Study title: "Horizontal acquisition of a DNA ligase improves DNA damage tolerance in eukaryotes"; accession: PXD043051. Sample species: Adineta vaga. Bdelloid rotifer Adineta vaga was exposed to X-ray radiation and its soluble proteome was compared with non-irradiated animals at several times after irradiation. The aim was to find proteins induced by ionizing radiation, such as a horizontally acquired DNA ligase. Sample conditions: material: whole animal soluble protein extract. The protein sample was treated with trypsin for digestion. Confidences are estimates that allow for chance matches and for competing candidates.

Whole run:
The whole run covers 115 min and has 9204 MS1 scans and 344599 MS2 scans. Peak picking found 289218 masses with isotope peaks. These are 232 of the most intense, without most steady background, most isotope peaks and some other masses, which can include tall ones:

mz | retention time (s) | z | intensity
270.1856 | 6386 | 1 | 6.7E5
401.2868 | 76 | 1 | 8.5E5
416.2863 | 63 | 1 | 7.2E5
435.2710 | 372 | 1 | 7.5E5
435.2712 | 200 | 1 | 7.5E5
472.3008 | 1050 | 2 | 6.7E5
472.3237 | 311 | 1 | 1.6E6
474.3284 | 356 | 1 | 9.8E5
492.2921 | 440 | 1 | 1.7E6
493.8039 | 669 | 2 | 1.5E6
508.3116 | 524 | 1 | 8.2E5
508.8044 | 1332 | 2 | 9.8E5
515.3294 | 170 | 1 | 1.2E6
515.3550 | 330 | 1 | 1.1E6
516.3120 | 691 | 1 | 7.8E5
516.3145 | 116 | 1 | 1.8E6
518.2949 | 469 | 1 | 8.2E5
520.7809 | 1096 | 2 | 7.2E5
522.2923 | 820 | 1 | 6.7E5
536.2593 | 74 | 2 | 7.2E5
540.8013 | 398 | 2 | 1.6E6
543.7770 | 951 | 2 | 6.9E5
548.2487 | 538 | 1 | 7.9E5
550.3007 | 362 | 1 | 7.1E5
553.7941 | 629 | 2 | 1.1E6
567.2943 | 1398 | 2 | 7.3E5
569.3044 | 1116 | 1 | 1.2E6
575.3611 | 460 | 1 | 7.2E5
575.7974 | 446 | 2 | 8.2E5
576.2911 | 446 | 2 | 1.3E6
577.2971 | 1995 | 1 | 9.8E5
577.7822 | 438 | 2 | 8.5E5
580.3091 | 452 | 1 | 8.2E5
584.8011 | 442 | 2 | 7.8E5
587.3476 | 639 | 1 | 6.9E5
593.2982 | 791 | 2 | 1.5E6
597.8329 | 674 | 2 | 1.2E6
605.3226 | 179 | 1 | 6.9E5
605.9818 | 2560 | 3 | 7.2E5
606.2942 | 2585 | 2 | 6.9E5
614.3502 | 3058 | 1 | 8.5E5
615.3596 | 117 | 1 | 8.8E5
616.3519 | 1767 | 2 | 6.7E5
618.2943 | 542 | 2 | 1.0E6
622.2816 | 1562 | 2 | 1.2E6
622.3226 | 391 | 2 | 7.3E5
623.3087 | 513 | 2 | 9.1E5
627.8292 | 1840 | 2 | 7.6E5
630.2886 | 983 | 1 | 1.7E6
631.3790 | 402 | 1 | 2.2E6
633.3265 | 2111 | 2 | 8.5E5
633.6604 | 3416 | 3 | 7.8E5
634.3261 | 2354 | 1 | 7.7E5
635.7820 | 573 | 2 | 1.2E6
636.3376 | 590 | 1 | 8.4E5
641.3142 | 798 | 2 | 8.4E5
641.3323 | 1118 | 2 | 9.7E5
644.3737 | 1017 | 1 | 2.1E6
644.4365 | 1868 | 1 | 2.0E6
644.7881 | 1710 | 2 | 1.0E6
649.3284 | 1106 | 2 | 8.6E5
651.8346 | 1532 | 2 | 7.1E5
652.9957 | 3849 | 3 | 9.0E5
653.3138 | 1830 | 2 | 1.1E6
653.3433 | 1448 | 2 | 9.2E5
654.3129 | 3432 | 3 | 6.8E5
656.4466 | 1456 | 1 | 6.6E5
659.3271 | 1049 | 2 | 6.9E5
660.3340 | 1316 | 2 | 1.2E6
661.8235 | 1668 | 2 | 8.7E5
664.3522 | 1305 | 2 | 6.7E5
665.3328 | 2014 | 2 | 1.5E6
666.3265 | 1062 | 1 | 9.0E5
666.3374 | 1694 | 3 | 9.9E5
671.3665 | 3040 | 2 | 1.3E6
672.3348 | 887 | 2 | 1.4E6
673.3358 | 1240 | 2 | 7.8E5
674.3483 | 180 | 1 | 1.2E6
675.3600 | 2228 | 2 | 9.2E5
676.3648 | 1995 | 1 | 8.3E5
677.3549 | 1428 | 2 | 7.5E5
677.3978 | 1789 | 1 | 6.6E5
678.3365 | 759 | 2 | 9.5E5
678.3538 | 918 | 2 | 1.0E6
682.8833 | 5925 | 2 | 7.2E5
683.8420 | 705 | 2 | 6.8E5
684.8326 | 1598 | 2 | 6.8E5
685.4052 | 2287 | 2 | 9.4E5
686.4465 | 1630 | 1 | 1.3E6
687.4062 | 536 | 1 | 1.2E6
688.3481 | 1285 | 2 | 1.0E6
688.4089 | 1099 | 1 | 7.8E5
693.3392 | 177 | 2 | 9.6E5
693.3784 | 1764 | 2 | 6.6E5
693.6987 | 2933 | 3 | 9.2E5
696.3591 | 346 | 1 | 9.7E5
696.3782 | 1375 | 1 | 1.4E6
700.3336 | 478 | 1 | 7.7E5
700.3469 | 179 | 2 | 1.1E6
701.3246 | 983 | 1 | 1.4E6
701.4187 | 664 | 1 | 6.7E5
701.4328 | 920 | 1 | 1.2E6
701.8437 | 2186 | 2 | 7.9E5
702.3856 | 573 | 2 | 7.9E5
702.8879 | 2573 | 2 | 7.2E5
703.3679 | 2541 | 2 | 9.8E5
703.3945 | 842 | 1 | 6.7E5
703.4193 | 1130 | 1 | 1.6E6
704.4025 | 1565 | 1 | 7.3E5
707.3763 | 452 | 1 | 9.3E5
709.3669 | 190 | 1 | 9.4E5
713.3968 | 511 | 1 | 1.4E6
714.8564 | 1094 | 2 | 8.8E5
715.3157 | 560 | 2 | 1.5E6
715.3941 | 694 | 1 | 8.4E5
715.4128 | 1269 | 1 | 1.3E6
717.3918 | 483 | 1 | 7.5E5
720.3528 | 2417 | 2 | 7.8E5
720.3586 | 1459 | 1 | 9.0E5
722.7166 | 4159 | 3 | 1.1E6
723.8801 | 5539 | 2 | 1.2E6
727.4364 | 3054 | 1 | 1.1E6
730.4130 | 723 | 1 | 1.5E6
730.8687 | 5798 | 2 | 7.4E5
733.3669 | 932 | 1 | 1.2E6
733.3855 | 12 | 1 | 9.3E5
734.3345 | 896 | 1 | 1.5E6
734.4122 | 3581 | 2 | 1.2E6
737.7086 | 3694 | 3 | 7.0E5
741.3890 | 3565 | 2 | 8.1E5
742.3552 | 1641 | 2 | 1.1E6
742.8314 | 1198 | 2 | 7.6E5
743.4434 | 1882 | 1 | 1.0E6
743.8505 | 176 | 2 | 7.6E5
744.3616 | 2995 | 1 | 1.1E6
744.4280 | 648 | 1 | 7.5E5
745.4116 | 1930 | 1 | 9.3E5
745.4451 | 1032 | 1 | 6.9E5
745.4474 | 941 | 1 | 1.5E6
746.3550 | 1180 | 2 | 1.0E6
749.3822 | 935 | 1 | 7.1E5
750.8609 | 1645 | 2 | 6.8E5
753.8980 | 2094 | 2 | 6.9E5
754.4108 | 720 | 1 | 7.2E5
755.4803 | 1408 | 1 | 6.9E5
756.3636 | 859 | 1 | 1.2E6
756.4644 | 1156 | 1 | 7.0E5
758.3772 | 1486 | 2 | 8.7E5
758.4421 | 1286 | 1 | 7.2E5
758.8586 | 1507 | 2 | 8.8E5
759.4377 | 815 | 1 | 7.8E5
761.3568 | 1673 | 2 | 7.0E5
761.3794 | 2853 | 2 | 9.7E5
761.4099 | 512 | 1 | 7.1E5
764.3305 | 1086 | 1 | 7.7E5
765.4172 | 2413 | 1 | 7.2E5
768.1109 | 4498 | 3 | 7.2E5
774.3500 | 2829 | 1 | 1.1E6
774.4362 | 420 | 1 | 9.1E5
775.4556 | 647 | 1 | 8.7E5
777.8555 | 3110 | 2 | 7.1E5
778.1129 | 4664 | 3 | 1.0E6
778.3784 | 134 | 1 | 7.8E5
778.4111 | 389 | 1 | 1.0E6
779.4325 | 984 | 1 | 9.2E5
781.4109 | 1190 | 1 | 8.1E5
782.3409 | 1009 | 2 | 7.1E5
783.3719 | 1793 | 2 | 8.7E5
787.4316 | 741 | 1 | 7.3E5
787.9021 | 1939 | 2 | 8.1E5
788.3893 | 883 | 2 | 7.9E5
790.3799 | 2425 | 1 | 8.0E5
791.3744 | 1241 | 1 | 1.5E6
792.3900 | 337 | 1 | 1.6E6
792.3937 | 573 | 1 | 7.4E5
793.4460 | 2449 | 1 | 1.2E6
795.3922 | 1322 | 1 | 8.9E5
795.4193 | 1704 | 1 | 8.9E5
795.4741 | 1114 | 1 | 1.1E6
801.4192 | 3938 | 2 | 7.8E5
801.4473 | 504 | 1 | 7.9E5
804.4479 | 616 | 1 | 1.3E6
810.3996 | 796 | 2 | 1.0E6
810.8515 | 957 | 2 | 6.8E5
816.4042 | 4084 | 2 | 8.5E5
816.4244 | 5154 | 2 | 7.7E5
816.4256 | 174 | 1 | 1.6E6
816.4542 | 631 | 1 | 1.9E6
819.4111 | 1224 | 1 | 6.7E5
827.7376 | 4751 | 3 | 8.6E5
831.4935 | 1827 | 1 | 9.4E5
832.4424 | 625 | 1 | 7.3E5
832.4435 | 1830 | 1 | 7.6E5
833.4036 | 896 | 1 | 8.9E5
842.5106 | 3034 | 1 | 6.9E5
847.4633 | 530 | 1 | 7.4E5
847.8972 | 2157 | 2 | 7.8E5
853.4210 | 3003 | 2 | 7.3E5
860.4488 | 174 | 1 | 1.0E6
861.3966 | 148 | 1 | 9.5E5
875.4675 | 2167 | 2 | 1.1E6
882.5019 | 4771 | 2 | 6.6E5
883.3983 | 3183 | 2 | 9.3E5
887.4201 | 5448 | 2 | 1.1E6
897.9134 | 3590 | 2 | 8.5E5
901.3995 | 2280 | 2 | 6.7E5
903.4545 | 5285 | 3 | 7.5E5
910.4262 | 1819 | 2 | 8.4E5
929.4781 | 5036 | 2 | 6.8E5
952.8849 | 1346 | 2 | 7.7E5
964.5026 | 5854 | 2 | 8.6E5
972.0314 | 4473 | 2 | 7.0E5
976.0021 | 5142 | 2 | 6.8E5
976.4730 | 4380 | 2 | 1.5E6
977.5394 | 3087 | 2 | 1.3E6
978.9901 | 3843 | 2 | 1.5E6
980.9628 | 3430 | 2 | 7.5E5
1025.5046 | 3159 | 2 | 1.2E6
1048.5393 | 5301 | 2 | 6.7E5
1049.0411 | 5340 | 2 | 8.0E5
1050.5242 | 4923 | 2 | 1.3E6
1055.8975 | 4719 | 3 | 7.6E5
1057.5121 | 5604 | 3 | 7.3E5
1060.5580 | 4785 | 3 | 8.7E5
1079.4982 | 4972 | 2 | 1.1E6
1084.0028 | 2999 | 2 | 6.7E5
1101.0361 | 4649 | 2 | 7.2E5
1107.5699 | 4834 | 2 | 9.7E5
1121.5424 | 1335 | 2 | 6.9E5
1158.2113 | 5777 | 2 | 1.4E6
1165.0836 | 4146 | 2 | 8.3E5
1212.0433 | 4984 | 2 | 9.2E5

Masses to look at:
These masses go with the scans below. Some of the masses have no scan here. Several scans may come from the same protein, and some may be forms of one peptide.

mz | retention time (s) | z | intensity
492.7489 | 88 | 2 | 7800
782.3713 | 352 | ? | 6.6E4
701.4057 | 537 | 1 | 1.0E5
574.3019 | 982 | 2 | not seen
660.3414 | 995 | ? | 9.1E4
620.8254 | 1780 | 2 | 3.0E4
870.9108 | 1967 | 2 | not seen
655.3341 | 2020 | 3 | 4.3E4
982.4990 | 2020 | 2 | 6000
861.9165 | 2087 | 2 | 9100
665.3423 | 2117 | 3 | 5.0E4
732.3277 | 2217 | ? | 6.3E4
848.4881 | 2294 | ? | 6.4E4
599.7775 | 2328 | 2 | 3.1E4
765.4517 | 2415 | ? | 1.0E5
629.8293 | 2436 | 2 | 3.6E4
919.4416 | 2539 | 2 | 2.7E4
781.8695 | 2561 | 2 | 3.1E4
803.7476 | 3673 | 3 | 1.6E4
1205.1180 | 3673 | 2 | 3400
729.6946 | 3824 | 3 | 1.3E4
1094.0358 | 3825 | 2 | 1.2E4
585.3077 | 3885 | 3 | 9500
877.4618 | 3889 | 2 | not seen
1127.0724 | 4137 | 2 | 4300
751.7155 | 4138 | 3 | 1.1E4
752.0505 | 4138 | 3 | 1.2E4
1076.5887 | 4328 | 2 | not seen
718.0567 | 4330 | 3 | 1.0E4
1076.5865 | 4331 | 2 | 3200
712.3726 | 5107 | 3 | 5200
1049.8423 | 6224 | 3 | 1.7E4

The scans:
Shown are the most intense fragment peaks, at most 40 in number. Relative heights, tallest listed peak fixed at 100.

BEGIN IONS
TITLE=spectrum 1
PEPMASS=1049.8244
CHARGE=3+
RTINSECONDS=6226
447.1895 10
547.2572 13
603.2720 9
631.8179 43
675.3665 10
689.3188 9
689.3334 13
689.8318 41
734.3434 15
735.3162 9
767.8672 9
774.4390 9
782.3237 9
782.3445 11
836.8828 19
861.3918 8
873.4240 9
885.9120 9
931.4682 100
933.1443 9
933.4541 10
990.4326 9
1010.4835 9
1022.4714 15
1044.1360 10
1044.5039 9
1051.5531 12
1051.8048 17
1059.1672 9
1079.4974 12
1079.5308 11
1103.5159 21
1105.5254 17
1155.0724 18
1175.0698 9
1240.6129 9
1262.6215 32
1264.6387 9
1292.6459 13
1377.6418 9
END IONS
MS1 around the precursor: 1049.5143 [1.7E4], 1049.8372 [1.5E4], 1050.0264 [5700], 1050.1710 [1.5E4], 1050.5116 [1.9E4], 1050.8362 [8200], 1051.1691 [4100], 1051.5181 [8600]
Annotated peaks: none
Call: no reliable match

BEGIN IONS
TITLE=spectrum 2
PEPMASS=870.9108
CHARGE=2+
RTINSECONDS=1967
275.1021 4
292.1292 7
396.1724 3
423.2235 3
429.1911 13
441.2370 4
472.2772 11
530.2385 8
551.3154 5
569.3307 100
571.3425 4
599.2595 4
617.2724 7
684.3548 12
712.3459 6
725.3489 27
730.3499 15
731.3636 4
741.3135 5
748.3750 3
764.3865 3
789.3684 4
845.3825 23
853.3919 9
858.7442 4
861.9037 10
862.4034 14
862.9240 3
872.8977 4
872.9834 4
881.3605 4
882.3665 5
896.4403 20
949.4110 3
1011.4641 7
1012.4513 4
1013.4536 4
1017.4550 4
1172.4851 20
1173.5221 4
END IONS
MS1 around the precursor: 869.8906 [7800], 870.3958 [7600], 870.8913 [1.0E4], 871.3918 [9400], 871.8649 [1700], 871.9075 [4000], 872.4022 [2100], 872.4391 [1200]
Annotated peaks:
472.2772: y4
569.3307: y5
684.3548: y6
896.4403: y8
1011.4641: y9
725.3489: y13^2
789.3684: y14^2
292.1292: b2
429.1911: b3
530.2385: b4
617.2724: b5
730.3499: b6
845.3825: b7
1172.4851: b10
551.3154: y5-H2O
275.1021: b2-NH3
599.2595: b5-H2O
712.3459: b6-H2O
861.9037: parent-H2O^2
862.4034: parent-NH3^2
423.2235: internal DPPL
Call: YQHTSIDPDDPPLDK
Certainty: very high, 99%
Other possibilities: none
From: tRNA (cytosine(34)-C(5))-methyltransferase (IZO911_LOCUS29642, A0A814XSK7, Adineta steineri)

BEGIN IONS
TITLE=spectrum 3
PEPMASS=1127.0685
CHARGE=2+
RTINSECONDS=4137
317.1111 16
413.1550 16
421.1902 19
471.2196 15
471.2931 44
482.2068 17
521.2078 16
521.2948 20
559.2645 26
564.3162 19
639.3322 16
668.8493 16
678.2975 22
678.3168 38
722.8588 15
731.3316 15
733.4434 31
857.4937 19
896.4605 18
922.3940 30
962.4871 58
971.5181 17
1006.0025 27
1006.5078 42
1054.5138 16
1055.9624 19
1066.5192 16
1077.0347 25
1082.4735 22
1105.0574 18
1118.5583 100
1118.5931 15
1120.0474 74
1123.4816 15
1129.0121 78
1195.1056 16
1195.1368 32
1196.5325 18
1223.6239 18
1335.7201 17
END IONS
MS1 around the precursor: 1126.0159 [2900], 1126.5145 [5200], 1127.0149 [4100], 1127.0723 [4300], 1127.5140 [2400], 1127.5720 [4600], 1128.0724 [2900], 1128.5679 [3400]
Annotated peaks:
471.2931: y4
971.5181: y9
1335.7201: y12
962.4871: y17^2
1006.0025: y18^2
1118.5583: parent-NH3^2
1006.5078: y18^2 M+1
Call: LESPC[+57.0215]FAIINHDASNLPNLK
Certainty: high, 90%
Other possibilities: none
From: tRNA (cytosine(34)-C(5))-methyltransferase (IZO911_LOCUS29642, A0A814XSK7, Adineta steineri)

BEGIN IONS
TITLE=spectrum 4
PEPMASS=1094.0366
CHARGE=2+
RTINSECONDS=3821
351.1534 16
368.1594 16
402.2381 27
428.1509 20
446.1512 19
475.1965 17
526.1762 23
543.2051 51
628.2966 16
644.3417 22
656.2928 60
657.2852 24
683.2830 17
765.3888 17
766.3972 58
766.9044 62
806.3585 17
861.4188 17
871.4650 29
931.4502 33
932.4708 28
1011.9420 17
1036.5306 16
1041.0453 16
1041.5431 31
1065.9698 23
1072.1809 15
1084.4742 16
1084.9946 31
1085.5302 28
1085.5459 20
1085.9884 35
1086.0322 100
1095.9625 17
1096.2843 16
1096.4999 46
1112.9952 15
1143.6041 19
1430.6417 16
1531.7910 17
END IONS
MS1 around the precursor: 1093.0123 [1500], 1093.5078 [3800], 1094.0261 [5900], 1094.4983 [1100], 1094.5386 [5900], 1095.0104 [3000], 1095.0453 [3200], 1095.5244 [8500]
Annotated peaks:
931.4502: y8
1143.6041: y10
1531.7910: y14
766.3972: y14^2
871.4650: y16^2
1036.5306: y19^2
446.1512: b4
543.2051: b5
656.2928: b6
526.1762: b5-NH3
628.2966: a6
1085.5302: parent-NH3^2
766.9044: y14^2 M+1
Call: DESNPIPSGFVIANDVDNKR
Certainty: high, 90%
Other possibilities: none
From: a variant or close relative of tRNA (cytosine(34)-C(5))-methyltransferase (IZO911_LOCUS29642, A0A814XSK7, Adineta steineri)

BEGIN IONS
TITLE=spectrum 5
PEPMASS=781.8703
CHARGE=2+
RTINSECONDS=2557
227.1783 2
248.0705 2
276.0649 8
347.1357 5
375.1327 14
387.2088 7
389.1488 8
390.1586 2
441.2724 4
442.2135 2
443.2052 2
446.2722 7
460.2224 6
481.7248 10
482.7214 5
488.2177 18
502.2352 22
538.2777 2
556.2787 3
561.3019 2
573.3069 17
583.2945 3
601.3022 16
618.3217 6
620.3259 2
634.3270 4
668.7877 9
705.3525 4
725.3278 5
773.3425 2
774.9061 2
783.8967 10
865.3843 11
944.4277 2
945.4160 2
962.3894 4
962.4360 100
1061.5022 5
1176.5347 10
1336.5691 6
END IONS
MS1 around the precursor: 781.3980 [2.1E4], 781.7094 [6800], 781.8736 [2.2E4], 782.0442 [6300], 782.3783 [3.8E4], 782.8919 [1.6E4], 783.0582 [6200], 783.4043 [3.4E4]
Annotated peaks:
446.2722: y4
561.3019: y5
618.3217: y6
705.3525: y7
865.3843: y8
962.4360: y9
481.7248: y9^2
1061.5022: y10
1176.5347: y11
1336.5691: y12
668.7877: y12^2
725.3278: y13^2
227.1783: b2
387.2088: b3
502.2352: b4
601.3022: b5
945.4160: b8
944.4277: y9-H2O
583.2945: b5-H2O
573.3069: a5
248.0705: internal C[+57.0215]S
276.0649: internal C[+57.0215]D
375.1327: internal C[+57.0215]DV
389.1488: internal LC[+57.0215]D
488.2177: internal LC[+57.0215]DV
Call: ILC[+57.0215]DVPC[+57.0215]SGDGTLR
Certainty: very high, 99%
Other possibilities: none
From: tRNA (cytosine(34)-C(5))-methyltransferase (IZO911_LOCUS29642, A0A814XSK7, Adineta steineri)

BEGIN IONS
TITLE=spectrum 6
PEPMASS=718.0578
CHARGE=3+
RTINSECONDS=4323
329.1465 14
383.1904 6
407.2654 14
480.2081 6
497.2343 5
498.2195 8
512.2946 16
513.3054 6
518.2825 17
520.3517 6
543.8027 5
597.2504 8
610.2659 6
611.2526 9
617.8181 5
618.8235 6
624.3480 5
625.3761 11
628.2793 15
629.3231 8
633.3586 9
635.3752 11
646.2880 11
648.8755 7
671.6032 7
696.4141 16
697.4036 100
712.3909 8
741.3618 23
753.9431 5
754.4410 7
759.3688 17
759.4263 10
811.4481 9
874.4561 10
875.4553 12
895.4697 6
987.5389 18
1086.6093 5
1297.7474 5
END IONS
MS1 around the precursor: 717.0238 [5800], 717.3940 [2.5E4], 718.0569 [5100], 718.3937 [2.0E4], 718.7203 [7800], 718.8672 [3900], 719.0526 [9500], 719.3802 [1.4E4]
Annotated peaks:
518.2825: y4
759.4263: y6
874.4561: y7
987.5389: y8
1086.6093: y9
543.8027: y9^2
648.8755: y11^2
697.4036: y12^2
753.9431: y13^2
329.1465: b3
646.2880: b6
759.3688: b7
629.3231: y5-NH3
497.2343: b5-H2O
498.2195: b5-NH3
628.2793: b6-H2O
741.3618: b7-H2O
712.3909: parent-NH3^3
407.2654: internal PPLV
520.3517: internal PPLVL
635.3752: internal PPLVLD
754.4410: y13^2 M+1
Call: QEAVSMIPPLVLDIQPHHK
Certainty: very high, 99%
Other possibilities: none
From: tRNA (cytosine(34)-C(5))-methyltransferase (IZO911_LOCUS29642, A0A814XSK7, Adineta steineri)

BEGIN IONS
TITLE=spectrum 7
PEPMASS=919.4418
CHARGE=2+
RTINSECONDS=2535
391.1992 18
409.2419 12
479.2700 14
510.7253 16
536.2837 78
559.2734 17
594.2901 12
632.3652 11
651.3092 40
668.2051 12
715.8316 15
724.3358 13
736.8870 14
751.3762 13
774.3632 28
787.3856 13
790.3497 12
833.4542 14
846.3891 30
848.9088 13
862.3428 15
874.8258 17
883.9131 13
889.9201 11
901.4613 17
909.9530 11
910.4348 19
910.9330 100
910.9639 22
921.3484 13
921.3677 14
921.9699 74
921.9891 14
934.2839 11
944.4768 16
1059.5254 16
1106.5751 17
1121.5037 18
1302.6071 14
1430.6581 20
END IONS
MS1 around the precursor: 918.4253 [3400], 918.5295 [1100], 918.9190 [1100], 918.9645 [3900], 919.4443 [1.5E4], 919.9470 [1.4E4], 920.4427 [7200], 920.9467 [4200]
Annotated peaks:
536.2837: y5
651.3092: y6
944.4768: b8
594.2901: b10^2
1302.6071: b11
1430.6581: b13
715.8316: b13^2
846.3891: b15^2
391.1992: y3-NH3
910.4348: parent-H2O^2
910.9330: parent-NH3^2
Call: RPAEEITFNEDGANFK
Certainty: high, 90%
Other possibilities: none
From: tRNA (cytosine(34)-C(5))-methyltransferase (IZO911_LOCUS29642, A0A814XSK7, Adineta steineri)

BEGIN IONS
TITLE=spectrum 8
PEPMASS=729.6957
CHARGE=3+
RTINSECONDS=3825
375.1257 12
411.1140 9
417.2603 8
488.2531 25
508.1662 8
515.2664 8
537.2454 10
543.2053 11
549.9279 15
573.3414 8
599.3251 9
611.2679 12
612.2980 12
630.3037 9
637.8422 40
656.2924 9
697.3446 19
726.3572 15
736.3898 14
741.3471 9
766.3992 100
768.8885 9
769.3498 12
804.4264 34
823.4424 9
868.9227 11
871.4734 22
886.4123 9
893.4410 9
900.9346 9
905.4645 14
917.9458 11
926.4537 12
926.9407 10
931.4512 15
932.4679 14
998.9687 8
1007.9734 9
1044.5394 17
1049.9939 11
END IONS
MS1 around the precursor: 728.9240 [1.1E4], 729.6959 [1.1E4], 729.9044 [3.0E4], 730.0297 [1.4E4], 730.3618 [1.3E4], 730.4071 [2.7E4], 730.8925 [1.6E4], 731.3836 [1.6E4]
Same neutral mass as scan 4, in a different charge state and at about the same time. Recurring here: scan 4's b5, b6, y8, y14^2 and y16^2.
Annotated peaks:
417.2603: y3
931.4512: y8
1044.5394: y9
766.3992: y14^2
871.4734: y16^2
543.2053: b5
656.2924: b6
515.2664: y4-NH3
488.2531: internal PSGFV
599.3251: internal PIPSGF
Call: DESNPIPSGFVIANDVDNKR
Certainty: high, 90%
Other possibilities: none
From: a variant or close relative of tRNA (cytosine(34)-C(5))-methyltransferase (IZO911_LOCUS29642, A0A814XSK7, Adineta steineri)

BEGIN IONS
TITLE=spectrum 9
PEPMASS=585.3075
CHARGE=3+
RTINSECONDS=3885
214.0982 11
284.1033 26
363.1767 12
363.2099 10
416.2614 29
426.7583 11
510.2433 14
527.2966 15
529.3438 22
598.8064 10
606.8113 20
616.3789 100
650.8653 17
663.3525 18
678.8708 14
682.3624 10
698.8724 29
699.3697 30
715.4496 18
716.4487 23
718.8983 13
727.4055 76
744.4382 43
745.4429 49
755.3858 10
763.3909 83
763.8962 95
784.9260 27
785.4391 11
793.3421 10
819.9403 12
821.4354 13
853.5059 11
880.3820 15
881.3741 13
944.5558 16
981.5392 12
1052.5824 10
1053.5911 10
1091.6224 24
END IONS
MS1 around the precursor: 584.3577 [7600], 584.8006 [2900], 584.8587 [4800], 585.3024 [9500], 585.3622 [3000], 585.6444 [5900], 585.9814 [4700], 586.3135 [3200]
Annotated peaks:
416.2614: y3
529.3438: y4
616.3789: y5
744.4382: y6
944.5558: y8
1091.6224: y9
678.8708: y12^2
727.4055: y13^2
284.1033: b2-NH3
793.3421: b7-NH3
880.3820: b8-NH3
363.1767: internal PGHA
510.2433: internal PGHAF
Call: WNPGHAFSLQSIQLR
Certainty: very high, 99%
Other possibilities: none
From: tRNA (cytosine(34)-C(5))-methyltransferase (IZO911_LOCUS29642, A0A814XSK7, Adineta steineri)

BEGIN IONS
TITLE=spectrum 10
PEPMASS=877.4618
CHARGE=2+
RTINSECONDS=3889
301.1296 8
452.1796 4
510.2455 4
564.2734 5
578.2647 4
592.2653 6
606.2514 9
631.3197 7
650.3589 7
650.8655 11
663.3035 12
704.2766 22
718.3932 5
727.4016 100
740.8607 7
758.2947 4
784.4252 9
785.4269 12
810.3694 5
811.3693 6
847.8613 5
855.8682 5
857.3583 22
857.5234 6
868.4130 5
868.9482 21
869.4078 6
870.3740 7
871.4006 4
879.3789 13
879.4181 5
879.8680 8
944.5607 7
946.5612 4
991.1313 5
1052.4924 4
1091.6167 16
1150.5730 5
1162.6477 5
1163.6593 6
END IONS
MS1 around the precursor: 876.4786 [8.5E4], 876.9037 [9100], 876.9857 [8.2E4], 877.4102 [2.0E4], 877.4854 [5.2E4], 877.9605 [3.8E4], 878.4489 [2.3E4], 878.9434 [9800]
The same neutral mass as scan 9, in a different charge state and at about the same time. The peaks in common include scan 9's y8, y9 and y13^2.
Annotated peaks:
857.5234: y7
944.5607: y8
1091.6167: y9
1162.6477: y10
650.3589: y11^2
727.4016: y13^2
784.4252: y14^2
301.1296: b2
592.2653: b5
663.3035: b6
810.3694: b7
718.3932: y13-H2O^2
879.3789: b8-H2O
564.2734: a5
868.9482: parent-NH3^2
510.2455: internal PGHAF
650.8655: y11^2 M+1
1163.6593: y10 M+1
Call: WNPGHAFSLQSIQLR
Certainty: very high, 99%
Other possibilities: none
From: tRNA (cytosine(34)-C(5))-methyltransferase (IZO911_LOCUS29642, A0A814XSK7, Adineta steineri)

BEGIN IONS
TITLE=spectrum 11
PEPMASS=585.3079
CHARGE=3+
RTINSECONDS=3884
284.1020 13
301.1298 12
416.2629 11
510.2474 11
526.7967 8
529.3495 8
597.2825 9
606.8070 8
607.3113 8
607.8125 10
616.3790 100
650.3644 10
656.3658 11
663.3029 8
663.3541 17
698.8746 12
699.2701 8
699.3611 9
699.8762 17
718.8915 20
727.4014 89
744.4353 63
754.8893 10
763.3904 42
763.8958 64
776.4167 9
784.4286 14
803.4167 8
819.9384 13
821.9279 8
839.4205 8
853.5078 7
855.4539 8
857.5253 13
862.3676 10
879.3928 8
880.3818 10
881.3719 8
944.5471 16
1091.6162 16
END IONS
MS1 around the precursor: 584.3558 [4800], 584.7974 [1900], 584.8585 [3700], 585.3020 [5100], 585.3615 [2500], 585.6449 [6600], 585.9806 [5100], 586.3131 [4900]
The same precursor as scan 9 and at about the same time. The peaks in common include scan 9's y3, y4, y5, y6, y8, y9 and y13^2.
Annotated peaks:
416.2629: y3
529.3495: y4
616.3790: y5
744.4353: y6
857.5253: y7
944.5471: y8
1091.6162: y9
650.3644: y11^2
727.4014: y13^2
784.4286: y14^2
301.1298: b2
663.3029: b6
718.8915: y13-NH3^2
284.1020: b2-NH3
879.3928: b8-H2O
880.3818: b8-NH3
510.2474: internal PGHAF
597.2825: internal PGHAFS
Call: WNPGHAFSLQSIQLR
Certainty: very high, 99%
Other possibilities: none
From: tRNA (cytosine(34)-C(5))-methyltransferase (IZO911_LOCUS29642, A0A814XSK7, Adineta steineri)

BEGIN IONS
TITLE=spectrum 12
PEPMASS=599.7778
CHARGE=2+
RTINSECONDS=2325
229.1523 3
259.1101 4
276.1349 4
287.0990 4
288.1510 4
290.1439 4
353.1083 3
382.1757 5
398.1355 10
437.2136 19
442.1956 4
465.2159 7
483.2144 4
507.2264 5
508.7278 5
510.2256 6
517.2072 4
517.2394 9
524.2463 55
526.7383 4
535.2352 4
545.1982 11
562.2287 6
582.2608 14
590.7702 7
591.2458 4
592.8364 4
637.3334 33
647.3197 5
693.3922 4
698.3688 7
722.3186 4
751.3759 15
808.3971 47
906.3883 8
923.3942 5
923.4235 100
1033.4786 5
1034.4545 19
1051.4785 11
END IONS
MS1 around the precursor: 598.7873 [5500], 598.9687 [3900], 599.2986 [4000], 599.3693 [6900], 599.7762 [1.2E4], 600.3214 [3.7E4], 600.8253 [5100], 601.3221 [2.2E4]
Annotated peaks:
290.1439: y2
437.2136: y3
524.2463: y4
637.3334: y5
751.3759: y6
808.3971: y7
923.4235: y8
1051.4785: y9
276.1349: b2
562.2287: b5
507.2264: y4-NH3
906.3883: y8-NH3
1033.4786: y9-H2O
1034.4545: y9-NH3
517.2394: y9-H2O^2
259.1101: b2-NH3
545.1982: b5-NH3
590.7702: parent-H2O^2
287.0990: internal DGN
Call: FQDGNISFDR
Certainty: very high, 99%
Other possibilities: none
From: a variant or close relative of tRNA (cytosine(34)-C(5))-methyltransferase (IZO911_LOCUS29642, A0A814XSK7, Adineta steineri)

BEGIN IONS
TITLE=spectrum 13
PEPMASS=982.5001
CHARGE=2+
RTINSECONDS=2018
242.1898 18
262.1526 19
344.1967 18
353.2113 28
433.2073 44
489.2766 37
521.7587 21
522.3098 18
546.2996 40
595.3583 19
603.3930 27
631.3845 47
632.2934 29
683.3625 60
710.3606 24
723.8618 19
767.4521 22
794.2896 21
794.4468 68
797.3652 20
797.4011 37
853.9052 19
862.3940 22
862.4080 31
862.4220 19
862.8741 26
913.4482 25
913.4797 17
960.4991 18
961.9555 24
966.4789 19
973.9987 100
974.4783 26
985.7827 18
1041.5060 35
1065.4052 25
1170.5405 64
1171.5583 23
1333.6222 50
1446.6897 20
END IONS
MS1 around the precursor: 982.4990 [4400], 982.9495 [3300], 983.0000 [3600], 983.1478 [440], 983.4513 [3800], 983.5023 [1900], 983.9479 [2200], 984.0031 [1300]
Annotated peaks:
262.1526: y2
489.2766: y4
546.2996: y5
683.3625: y6
913.4482: y8
1041.5060: y9
1170.5405: y10
1333.6222: y11
1446.6897: y12
723.8618: y12^2
797.4011: y13^2
242.1898: b2
631.3845: b5
794.4468: b6
353.2113: b3-H2O
603.3930: a5
973.9987: parent-NH3^2
Call: LKEFLYEQTEHGNISR
Certainty: very high, 99%
Other possibilities: none
From: tRNA (cytosine(34)-C(5))-methyltransferase (IZO911_LOCUS29642, A0A814XSK7, Adineta steineri)

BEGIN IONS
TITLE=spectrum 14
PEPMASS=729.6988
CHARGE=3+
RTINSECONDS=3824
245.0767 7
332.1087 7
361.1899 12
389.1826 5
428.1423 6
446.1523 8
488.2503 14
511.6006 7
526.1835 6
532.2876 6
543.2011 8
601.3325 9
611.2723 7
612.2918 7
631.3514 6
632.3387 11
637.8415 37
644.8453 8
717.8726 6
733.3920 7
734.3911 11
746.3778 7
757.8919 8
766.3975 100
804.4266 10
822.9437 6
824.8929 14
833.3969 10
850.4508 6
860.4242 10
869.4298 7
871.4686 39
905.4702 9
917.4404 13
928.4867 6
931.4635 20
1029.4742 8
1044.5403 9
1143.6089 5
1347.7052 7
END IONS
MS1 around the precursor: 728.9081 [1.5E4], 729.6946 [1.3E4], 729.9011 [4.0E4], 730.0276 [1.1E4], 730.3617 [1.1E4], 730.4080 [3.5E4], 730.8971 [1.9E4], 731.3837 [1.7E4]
The same precursor as scan 8 and at about the same time. Recurring here: scan 8's b5, y8, y9, y14^2 and y16^2.
Annotated peaks:
532.2876: y4
631.3514: y5
746.3778: y6
860.4242: y7
931.4635: y8
1044.5403: y9
1143.6089: y10
1347.7052: y12
717.8726: y13^2
766.3975: y14^2
822.9437: y15^2
871.4686: y16^2
928.4867: y17^2
245.0767: b2
332.1087: b3
446.1523: b4
543.2011: b5
757.8919: y14-NH3^2
428.1423: b4-H2O
526.1835: b5-NH3
389.1826: internal PSGF
488.2503: internal PSGFV
601.3325: internal PSGFVI
Call: DESNPIPSGFVIANDVDNKR
Certainty: very high, 99%
Other possibilities: none
From: a variant or close relative of tRNA (cytosine(34)-C(5))-methyltransferase (IZO911_LOCUS29642, A0A814XSK7, Adineta steineri)

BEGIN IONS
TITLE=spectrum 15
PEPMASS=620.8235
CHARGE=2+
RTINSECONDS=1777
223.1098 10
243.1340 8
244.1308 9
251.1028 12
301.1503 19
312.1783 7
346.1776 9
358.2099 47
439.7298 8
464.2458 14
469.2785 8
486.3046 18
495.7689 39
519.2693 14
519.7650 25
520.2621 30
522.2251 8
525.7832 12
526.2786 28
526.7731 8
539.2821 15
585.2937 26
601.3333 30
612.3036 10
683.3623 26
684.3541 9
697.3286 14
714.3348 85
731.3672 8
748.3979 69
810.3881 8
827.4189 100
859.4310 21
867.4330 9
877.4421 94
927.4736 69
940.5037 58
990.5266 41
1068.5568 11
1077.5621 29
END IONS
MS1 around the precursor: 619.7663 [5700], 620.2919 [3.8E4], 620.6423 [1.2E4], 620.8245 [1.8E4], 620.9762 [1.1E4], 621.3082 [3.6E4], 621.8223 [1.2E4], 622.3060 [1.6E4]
Annotated peaks:
312.1783: y2
585.2937: y4
714.3348: y5
827.4189: y6
940.5037: y7
1068.5568: y8
301.1503: b3
810.3881: y6-NH3
525.7832: y8-H2O^2
Call: TAQIIEC[+57.0215]LHR
Certainty: very high, 99%
Other possibilities: none
From: tRNA (cytosine(34)-C(5))-methyltransferase (IZO911_LOCUS29642, A0A814XSK7, Adineta steineri)

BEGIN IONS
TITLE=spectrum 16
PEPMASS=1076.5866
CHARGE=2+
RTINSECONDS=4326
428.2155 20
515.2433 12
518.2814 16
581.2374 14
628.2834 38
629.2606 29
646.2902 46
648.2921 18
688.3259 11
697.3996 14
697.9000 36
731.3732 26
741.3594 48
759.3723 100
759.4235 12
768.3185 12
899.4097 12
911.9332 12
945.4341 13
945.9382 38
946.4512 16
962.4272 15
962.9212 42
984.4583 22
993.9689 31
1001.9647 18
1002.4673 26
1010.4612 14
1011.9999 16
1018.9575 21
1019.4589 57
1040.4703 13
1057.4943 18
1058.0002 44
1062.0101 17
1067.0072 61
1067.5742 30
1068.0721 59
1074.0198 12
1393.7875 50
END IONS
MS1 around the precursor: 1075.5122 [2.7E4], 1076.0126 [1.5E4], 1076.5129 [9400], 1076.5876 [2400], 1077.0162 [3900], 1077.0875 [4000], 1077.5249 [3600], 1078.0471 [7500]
Same neutral mass as scan 6, in a different charge state and at about the same time. Recurring here: that scan's b6, b7, y4, y6 and y12^2.
Annotated peaks:
518.2814: y4
759.4235: y6
1393.7875: y12
697.3996: y12^2
428.2155: b4
515.2433: b5
646.2902: b6
759.3723: b7
628.2834: b6-H2O
629.2606: b6-NH3
741.3594: b7-H2O
731.3732: a7
1067.5742: parent-H2O^2
1068.0721: parent-NH3^2
Call: QEAVSMIPPLVLDIQPHHK
Certainty: high, 90%
Other possibilities: none
From: tRNA (cytosine(34)-C(5))-methyltransferase (IZO911_LOCUS29642, A0A814XSK7, Adineta steineri)

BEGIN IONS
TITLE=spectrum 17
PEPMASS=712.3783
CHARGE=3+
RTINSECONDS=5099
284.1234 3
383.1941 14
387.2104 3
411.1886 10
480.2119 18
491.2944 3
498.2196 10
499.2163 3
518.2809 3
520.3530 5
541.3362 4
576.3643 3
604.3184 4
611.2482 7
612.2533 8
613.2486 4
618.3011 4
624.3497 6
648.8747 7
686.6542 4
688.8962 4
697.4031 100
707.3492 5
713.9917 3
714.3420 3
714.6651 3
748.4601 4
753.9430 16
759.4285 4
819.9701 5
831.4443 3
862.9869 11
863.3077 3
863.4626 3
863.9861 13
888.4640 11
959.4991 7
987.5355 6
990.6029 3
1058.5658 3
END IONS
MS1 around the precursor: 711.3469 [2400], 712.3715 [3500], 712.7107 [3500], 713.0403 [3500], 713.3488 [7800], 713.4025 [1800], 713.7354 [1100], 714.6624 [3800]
Compared with scan 6, this peptide measures about 17.04 Da lighter. The peaks in common include that scan's y4, y6, y8, y11^2, y12^2 and y13^2.
Annotated peaks:
518.2809: y4
759.4285: y6
987.5355: y8
648.8747: y11^2
697.4031: y12^2
753.9430: y13^2
862.9869: y15^2
411.1886: b4
498.2196: b5
688.8962: y12-NH3^2
480.2119: b5-H2O
611.2482: b6-H2O
284.1234: a3
383.1941: a4
520.3530: internal PPLVL
Call: [-17.0265]-QEAVSMIPPLVLDIQPHHK
Certainty: high, 90%
Other possibilities: none
From: tRNA (cytosine(34)-C(5))-methyltransferase (IZO911_LOCUS29642, A0A814XSK7, Adineta steineri)

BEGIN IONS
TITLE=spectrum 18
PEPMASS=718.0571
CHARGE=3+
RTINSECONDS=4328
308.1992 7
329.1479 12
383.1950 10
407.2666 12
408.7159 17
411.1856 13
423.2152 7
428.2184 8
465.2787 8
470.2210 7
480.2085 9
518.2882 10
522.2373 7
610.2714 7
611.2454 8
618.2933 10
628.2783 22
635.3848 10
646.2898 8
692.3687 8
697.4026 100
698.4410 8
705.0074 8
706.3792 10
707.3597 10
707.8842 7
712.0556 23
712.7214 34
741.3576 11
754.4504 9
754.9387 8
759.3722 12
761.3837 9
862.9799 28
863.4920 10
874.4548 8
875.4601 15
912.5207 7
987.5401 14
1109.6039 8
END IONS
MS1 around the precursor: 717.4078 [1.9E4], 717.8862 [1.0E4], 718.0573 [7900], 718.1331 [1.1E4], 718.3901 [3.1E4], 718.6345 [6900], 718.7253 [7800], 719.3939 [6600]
Same precursor as scan 6 and at about the same time. Shared peaks include that scan's b3, b6, b7, y4, y7, y8 and y12^2.
Annotated peaks:
518.2882: y4
874.4548: y7
987.5401: y8
697.4026: y12^2
862.9799: y15^2
912.5207: y16^2
329.1479: b3
428.2184: b4
646.2898: b6
759.3722: b7
411.1856: b4-NH3
628.2783: b6-H2O
741.3576: b7-H2O
618.2933: a6
712.0556: parent-H2O^3
308.1992: internal IPP
407.2666: internal PPLV
Call: QEAVSMIPPLVLDIQPHHK
Certainty: high, 90%
Other possibilities: none
From: tRNA (cytosine(34)-C(5))-methyltransferase (IZO911_LOCUS29642, A0A814XSK7, Adineta steineri)

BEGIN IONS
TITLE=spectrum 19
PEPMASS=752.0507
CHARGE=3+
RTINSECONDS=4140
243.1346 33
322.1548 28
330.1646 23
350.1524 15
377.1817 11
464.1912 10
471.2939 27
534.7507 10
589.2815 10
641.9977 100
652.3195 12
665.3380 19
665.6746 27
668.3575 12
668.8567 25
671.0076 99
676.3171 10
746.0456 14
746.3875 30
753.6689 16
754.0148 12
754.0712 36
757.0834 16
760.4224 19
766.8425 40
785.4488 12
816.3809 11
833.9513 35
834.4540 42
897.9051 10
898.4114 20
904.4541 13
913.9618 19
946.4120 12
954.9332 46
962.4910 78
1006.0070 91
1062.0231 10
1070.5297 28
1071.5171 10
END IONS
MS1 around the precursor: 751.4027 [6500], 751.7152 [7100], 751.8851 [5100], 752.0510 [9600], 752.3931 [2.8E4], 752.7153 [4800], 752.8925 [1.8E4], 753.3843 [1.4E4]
Annotated peaks:
471.2939: y4
785.4488: y7
668.3575: y12^2
760.4224: y14^2
833.9513: y15^2
913.9618: y16^2
962.4910: y17^2
641.9977: y17^3
1006.0070: y18^2
671.0076: y18^3
1070.5297: y19^2
243.1346: b2
330.1646: b3
1062.0231: y19-NH3^2
746.0456: parent-NH3^3
589.2815: internal PC[+57.0215]FAI
668.8567: y12^2 M+1
834.4540: y15^2 M+1
Call: LESPC[+57.0215]FAIINHDASNLPNLK at M+1
Certainty: high, 90%
Other possibilities: none
From: tRNA (cytosine(34)-C(5))-methyltransferase (IZO911_LOCUS29642, A0A814XSK7, Adineta steineri)

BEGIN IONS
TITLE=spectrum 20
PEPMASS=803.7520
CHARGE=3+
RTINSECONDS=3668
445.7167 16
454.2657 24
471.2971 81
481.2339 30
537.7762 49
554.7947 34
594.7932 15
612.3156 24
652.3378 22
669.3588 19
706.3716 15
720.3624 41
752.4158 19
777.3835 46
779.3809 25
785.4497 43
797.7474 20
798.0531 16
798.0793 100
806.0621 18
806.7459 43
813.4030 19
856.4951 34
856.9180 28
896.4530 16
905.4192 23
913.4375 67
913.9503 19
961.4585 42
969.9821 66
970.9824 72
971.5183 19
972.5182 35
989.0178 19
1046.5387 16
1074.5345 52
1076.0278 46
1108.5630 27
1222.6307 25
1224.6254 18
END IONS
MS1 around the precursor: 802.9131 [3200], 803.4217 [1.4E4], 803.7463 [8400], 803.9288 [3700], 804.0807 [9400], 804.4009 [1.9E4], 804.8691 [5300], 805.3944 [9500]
Annotated peaks:
471.2971: y4
785.4497: y7
856.4951: y8
971.5183: y9
1108.5630: y10
554.7947: y10^2
1222.6307: y11
445.7167: b7^2
961.4585: b8
481.2339: b8^2
1074.5345: b9
537.7762: b9^2
777.3835: b13^2
913.4375: b16^2
969.9821: b17^2
454.2657: y4-NH3
797.7474: parent-H2O^3
798.0793: parent-NH3^3
Call: RLESPC[+57.0215]FAIINHDASNLPNLK
Certainty: very high, 99%
Other possibilities: none
From: tRNA (cytosine(34)-C(5))-methyltransferase (IZO911_LOCUS29642, A0A814XSK7, Adineta steineri)

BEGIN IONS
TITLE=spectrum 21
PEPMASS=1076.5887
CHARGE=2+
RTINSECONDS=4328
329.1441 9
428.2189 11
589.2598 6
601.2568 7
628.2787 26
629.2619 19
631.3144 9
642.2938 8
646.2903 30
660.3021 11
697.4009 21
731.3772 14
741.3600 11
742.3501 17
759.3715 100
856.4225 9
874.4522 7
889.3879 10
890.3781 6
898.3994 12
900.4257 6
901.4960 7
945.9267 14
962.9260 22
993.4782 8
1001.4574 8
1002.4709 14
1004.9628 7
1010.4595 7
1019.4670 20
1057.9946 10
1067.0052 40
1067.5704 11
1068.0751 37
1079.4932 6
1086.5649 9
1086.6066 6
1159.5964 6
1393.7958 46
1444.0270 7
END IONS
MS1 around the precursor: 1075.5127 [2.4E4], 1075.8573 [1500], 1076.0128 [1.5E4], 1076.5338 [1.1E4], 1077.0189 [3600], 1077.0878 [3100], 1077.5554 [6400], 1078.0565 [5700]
The same precursor as scan 16 and at about the same time. Shared peaks include that scan's b4, b6, b7, y12 and y12^2.
Annotated peaks:
874.4522: y7
1086.6066: y9
1393.7958: y12
697.4009: y12^2
329.1441: b3
428.2189: b4
646.2903: b6
759.3715: b7
856.4225: b8
628.2787: b6-H2O
629.2619: b6-NH3
741.3600: b7-H2O
742.3501: b7-NH3
731.3772: a7
1067.5704: parent-H2O^2
1068.0751: parent-NH3^2
Call: QEAVSMIPPLVLDIQPHHK
Certainty: high, 90%
Other possibilities: none
From: tRNA (cytosine(34)-C(5))-methyltransferase (IZO911_LOCUS29642, A0A814XSK7, Adineta steineri)

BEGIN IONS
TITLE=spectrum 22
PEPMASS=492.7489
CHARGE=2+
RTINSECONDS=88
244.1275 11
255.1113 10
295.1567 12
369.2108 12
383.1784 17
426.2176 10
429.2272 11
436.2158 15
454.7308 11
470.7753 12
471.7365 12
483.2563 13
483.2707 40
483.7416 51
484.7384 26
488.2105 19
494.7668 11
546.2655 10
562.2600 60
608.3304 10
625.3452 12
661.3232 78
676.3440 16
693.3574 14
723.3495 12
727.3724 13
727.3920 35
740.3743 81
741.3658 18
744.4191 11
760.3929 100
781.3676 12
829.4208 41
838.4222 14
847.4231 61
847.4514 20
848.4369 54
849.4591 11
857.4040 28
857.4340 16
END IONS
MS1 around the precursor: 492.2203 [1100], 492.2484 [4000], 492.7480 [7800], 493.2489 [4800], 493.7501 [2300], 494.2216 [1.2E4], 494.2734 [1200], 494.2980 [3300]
Annotated peaks:
562.2600: y5
661.3232: y6
760.3929: y7
847.4231: y8
488.2105: y4-NH3
829.4208: y8-H2O
483.7416: parent-H2O^2
Call: HSVVGNTDR
Certainty: moderate, 80%
Other possibilities: none of these [very low, 20%]
From: tRNA (cytosine(34)-C(5))-methyltransferase (IZO911_LOCUS29642, A0A814XSK7, Adineta steineri), if the peptide is right

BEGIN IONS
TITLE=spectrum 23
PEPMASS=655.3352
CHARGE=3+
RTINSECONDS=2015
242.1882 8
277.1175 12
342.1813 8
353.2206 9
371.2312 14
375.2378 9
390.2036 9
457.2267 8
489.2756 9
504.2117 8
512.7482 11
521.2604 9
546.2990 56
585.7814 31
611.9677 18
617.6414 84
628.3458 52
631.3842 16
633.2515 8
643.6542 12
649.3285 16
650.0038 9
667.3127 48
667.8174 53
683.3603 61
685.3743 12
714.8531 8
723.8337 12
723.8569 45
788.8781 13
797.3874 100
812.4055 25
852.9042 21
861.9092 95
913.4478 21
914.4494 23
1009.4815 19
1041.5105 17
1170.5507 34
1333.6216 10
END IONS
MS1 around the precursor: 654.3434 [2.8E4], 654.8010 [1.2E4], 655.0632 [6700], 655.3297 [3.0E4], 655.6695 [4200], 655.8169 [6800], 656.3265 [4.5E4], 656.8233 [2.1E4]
The same neutral mass as scan 13, at another charge and at about the same time. The peaks in common include that scan's y5, y6, y8, y9, y10, y11, y12^2 and y13^2.
Annotated peaks:
375.2378: y3
489.2756: y4
546.2990: y5
683.3603: y6
342.1813: y6^2
812.4055: y7
913.4478: y8
457.2267: y8^2
1041.5105: y9
521.2604: y9^2
1170.5507: y10
585.7814: y10^2
1333.6216: y11
667.3127: y11^2
723.8569: y12^2
797.3874: y13^2
861.9092: y14^2
617.6414: y15^3
242.1882: b2
371.2312: b3
631.3842: b5
512.7482: y9-NH3^2
714.8531: y12-H2O^2
788.8781: y13-NH3^2
852.9042: y14-H2O^2
353.2206: b3-H2O
649.3285: parent-H2O^3
277.1175: internal EF
390.2036: internal EFL
667.8174: y11^2 M+1
914.4494: y8 M+1
Call: LKEFLYEQTEHGNISR
Certainty: very high, 99%
Other possibilities: none
From: tRNA (cytosine(34)-C(5))-methyltransferase (IZO911_LOCUS29642, A0A814XSK7, Adineta steineri)

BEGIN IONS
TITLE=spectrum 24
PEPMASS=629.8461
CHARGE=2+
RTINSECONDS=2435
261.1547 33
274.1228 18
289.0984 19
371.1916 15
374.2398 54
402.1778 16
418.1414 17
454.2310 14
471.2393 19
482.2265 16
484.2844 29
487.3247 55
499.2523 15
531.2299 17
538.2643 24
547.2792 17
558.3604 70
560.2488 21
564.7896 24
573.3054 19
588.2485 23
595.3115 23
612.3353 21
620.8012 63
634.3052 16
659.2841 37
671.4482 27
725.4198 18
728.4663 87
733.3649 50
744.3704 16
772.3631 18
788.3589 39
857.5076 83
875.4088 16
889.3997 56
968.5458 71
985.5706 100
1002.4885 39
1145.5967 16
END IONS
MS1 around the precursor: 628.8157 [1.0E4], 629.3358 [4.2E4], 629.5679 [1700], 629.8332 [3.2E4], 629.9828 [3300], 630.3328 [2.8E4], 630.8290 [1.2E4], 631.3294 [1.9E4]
Annotated peaks:
261.1547: y2
374.2398: y3
487.3247: y4
558.3604: y5
671.4482: y6
728.4663: y7
857.5076: y8
985.5706: y9
1145.5967: y10
573.3054: y10^2
274.1228: b2
402.1778: b3
531.2299: b4
588.2485: b5
772.3631: b7
968.5458: y9-NH3
484.2844: y9-H2O^2
564.7896: y10-NH3^2
560.2488: a5
744.3704: a7
289.0984: internal C[+57.0215]Q
371.1916: internal EGIA
418.1414: internal C[+57.0215]QE
Call: LC[+57.0215]QEGIAIINK
Certainty: very high, 99%
Other possibilities: none
From: a variant or close relative of tRNA (cytosine(34)-C(5))-methyltransferase (IZO911_LOCUS29642, A0A814XSK7, Adineta steineri)

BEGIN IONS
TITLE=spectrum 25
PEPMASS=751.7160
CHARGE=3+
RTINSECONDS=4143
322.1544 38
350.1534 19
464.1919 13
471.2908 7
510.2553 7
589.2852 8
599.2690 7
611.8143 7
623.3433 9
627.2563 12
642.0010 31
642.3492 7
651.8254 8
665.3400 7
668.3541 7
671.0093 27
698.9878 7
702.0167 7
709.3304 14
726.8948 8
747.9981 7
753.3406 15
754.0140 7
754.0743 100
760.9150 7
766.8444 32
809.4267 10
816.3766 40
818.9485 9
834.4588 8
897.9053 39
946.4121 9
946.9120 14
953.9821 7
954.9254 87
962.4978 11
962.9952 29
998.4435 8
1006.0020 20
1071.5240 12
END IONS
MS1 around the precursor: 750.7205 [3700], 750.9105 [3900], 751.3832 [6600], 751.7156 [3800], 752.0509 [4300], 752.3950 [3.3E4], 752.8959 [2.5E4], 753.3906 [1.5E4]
Same neutral mass as scan 3, in a different charge state and at about the same time. Shared peaks include that scan's y4, y17^2 and y18^2.
Annotated peaks:
471.2908: y4
611.8143: y11^2
668.3541: y12^2
962.4978: y17^2
1006.0020: y18^2
671.0093: y18^3
953.9821: y17-NH3^2
Call: LESPC[+57.0215]FAIINHDASNLPNLK
Certainty: high, 90%
Other possibilities: none
From: tRNA (cytosine(34)-C(5))-methyltransferase (IZO911_LOCUS29642, A0A814XSK7, Adineta steineri)

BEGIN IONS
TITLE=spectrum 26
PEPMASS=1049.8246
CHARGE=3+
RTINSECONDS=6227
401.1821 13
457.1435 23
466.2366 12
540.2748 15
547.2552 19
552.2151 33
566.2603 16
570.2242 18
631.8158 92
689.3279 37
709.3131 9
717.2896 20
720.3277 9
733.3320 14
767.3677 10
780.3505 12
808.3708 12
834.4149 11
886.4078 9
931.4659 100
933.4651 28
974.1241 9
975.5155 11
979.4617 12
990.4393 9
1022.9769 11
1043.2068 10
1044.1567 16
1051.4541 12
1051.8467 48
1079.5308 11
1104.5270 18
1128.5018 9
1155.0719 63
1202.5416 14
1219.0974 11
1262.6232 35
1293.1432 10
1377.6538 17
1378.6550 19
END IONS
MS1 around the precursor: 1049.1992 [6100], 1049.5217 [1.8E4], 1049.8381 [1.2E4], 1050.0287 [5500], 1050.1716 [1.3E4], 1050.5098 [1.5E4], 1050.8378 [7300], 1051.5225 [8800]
Annotated peaks: none
Call: no confident match

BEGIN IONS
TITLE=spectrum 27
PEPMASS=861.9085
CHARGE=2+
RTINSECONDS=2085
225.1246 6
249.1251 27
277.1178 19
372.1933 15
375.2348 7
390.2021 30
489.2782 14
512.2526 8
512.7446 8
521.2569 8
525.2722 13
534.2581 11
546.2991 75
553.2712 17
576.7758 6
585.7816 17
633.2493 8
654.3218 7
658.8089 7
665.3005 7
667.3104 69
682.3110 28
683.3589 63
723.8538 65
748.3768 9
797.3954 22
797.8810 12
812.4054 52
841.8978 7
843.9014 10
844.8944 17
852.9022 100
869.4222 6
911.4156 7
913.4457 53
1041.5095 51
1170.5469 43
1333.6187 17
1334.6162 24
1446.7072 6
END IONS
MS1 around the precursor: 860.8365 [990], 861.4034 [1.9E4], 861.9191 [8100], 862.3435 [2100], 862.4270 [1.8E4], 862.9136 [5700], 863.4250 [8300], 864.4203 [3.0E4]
Compared with scan 23, this peptide measures about 241.18 Da lighter. Recurring here: scan 23's y9, y9^2, y10, y10^2, y11, y11^2, y12^2 and y13^2. Shifted by that mass: that scan's b5 to 390.2021 (b3 here).
Annotated peaks:
375.2348: y3
489.2782: y4
546.2991: y5
683.3589: y6
812.4054: y7
913.4457: y8
1041.5095: y9
521.2569: y9^2
1170.5469: y10
585.7816: y10^2
1333.6187: y11
667.3104: y11^2
1446.7072: y12
723.8538: y12^2
797.3954: y13^2
277.1178: b2
390.2021: b3
553.2712: b4
682.3110: b5
911.4156: b7
512.2526: y9-H2O^2
512.7446: y9-NH3^2
576.7758: y10-H2O^2
372.1933: b3-H2O
249.1251: a2
525.2722: a4
852.9022: parent-H2O^2
534.2581: internal LYEQ
1334.6162: y11 M+1
Call: EFLYEQTEHGNISR
Certainty: very high, 99%
Other possibilities: none
From: tRNA (cytosine(34)-C(5))-methyltransferase (IZO911_LOCUS29642, A0A814XSK7, Adineta steineri)

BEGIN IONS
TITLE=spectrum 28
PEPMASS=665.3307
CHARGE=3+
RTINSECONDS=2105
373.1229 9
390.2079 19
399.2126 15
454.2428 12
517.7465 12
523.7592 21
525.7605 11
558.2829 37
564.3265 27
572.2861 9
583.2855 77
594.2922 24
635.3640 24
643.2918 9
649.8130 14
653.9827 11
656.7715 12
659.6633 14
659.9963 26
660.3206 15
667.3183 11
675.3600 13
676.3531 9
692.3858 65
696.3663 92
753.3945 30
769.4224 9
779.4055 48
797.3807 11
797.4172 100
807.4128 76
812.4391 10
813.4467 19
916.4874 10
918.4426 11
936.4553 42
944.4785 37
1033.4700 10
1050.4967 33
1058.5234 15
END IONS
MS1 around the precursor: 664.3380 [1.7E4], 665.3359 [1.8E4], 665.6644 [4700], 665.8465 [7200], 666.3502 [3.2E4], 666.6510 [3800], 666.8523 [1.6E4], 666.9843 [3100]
Against scan 7, the neutral mass is about 156.10 Da heavier. Shared peaks include scan 7's b8 and b10^2. Moved by the same mass: scan 7's y5 to 692.3858 (y6 here), y6 to 807.4128 (y7 here).
Annotated peaks:
564.3265: y4
635.3640: y5
692.3858: y6
807.4128: y7
936.4553: y8
1050.4967: y9
649.8130: y11^2
454.2428: b4
583.2855: b5
696.3663: b6
797.4172: b7
399.2126: b7^2
944.4785: b8
1058.5234: b9
594.2922: b10^2
675.3600: y6-NH3
918.4426: y8-H2O
1033.4700: y9-NH3
779.4055: b7-H2O
390.2079: b7-H2O^2
643.2918: b11-NH3^2
769.4224: a7
916.4874: a8
Call: RPAEEITFNEDGANFKR
Certainty: very high, 99%
Other possibilities: none
From: tRNA (cytosine(34)-C(5))-methyltransferase (IZO911_LOCUS29642, A0A814XSK7, Adineta steineri)

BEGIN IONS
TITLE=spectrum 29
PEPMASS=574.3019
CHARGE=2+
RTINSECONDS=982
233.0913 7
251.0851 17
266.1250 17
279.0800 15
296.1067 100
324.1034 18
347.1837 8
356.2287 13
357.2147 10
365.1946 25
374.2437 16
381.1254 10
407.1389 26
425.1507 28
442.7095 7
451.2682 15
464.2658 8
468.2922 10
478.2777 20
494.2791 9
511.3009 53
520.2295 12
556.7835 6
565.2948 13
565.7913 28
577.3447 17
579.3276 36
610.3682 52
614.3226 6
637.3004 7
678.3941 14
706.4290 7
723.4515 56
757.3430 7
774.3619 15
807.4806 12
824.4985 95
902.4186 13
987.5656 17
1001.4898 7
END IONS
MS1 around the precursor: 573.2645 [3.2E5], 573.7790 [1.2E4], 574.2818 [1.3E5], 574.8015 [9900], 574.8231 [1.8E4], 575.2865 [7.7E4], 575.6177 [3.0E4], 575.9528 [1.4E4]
Annotated peaks:
374.2437: y3
511.3009: y4
610.3682: y5
723.4515: y6
824.4985: y7
987.5656: y8
494.2791: y8^2
324.1034: b2
425.1507: b3
637.3004: b5
774.3619: b6
902.4186: b7
1001.4898: b8
356.2287: y3-H2O
357.2147: y3-NH3
706.4290: y6-NH3
807.4806: y7-NH3
407.1389: b3-H2O
520.2295: b4-H2O
442.7095: b7-H2O^2
296.1067: a2
565.2948: parent-H2O^2
565.7913: parent-NH3^2
266.1250: internal HQ
365.1946: internal VHQ
451.2682: internal TLVH
464.2658: internal VHQV
478.2777: internal LVHQ
Call: C[+57.0215]YTLVHQVK
Certainty: very high, 99%
Other possibilities: none
From: tRNA (cytosine(34)-C(5))-methyltransferase (IZO911_LOCUS29642, A0A814XSK7, Adineta steineri)

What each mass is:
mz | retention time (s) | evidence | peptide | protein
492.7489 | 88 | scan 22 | HSVVGNTDR (uncertain) | tRNA (cytosine(34)-C(5))-methyltransferase (A0A814XSK7), if the peptide is right
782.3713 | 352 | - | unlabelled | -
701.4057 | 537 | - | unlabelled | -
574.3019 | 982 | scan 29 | C[+57.0215]YTLVHQVK | tRNA (cytosine(34)-C(5))-methyltransferase (A0A814XSK7)
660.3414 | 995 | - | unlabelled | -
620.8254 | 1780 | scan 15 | TAQIIEC[+57.0215]LHR | tRNA (cytosine(34)-C(5))-methyltransferase (A0A814XSK7)
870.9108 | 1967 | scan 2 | YQHTSIDPDDPPLDK | tRNA (cytosine(34)-C(5))-methyltransferase (A0A814XSK7)
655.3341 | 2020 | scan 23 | LKEFLYEQTEHGNISR | tRNA (cytosine(34)-C(5))-methyltransferase (A0A814XSK7)
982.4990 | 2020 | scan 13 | LKEFLYEQTEHGNISR | tRNA (cytosine(34)-C(5))-methyltransferase (A0A814XSK7)
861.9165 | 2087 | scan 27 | EFLYEQTEHGNISR | tRNA (cytosine(34)-C(5))-methyltransferase (A0A814XSK7)
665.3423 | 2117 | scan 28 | RPAEEITFNEDGANFKR | tRNA (cytosine(34)-C(5))-methyltransferase (A0A814XSK7)
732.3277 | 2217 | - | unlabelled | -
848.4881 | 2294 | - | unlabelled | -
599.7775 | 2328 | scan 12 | FQDGNISFDR | a variant or close relative of tRNA (cytosine(34)-C(5))-methyltransferase (A0A814XSK7)
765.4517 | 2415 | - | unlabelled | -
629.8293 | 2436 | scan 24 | LC[+57.0215]QEGIAIINK | a variant or close relative of tRNA (cytosine(34)-C(5))-methyltransferase (A0A814XSK7)
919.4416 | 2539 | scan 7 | RPAEEITFNEDGANFK | tRNA (cytosine(34)-C(5))-methyltransferase (A0A814XSK7)
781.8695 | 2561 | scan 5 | ILC[+57.0215]DVPC[+57.0215]SGDGTLR | tRNA (cytosine(34)-C(5))-methyltransferase (A0A814XSK7)
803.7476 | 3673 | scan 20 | RLESPC[+57.0215]FAIINHDASNLPNLK | tRNA (cytosine(34)-C(5))-methyltransferase (A0A814XSK7)
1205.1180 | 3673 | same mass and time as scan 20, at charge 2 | RLESPC[+57.0215]FAIINHDASNLPNLK | tRNA (cytosine(34)-C(5))-methyltransferase (A0A814XSK7)
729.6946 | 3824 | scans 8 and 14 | DESNPIPSGFVIANDVDNKR | a variant or close relative of tRNA (cytosine(34)-C(5))-methyltransferase (A0A814XSK7)
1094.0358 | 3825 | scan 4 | DESNPIPSGFVIANDVDNKR | a variant or close relative of tRNA (cytosine(34)-C(5))-methyltransferase (A0A814XSK7)
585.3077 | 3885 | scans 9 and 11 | WNPGHAFSLQSIQLR | tRNA (cytosine(34)-C(5))-methyltransferase (A0A814XSK7)
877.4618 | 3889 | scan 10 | WNPGHAFSLQSIQLR | tRNA (cytosine(34)-C(5))-methyltransferase (A0A814XSK7)
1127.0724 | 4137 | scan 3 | LESPC[+57.0215]FAIINHDASNLPNLK | tRNA (cytosine(34)-C(5))-methyltransferase (A0A814XSK7)
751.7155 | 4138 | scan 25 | LESPC[+57.0215]FAIINHDASNLPNLK | tRNA (cytosine(34)-C(5))-methyltransferase (A0A814XSK7)
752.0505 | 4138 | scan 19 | LESPC[+57.0215]FAIINHDASNLPNLK at M+1 | tRNA (cytosine(34)-C(5))-methyltransferase (A0A814XSK7)
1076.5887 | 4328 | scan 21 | QEAVSMIPPLVLDIQPHHK | tRNA (cytosine(34)-C(5))-methyltransferase (A0A814XSK7)
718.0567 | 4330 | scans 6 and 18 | QEAVSMIPPLVLDIQPHHK | tRNA (cytosine(34)-C(5))-methyltransferase (A0A814XSK7)
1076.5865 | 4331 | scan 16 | QEAVSMIPPLVLDIQPHHK | tRNA (cytosine(34)-C(5))-methyltransferase (A0A814XSK7)
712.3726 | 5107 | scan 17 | [-17.0265]-QEAVSMIPPLVLDIQPHHK | tRNA (cytosine(34)-C(5))-methyltransferase (A0A814XSK7)
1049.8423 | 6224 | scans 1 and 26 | unlabelled | -

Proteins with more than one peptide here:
- Scans 2, 3, 4, 5, 6, 7, 8, 9, 10, 11, 12, 13, 14, 15, 16, 17, 18, 19, 20, 21, 23, 24, 25, 27, 28 and 29: 15 peptides of tRNA (cytosine(34)-C(5))-methyltransferase (IZO911_LOCUS29642, A0A814XSK7, Adineta steineri) or of its close relatives. Scan 22 may belong here too.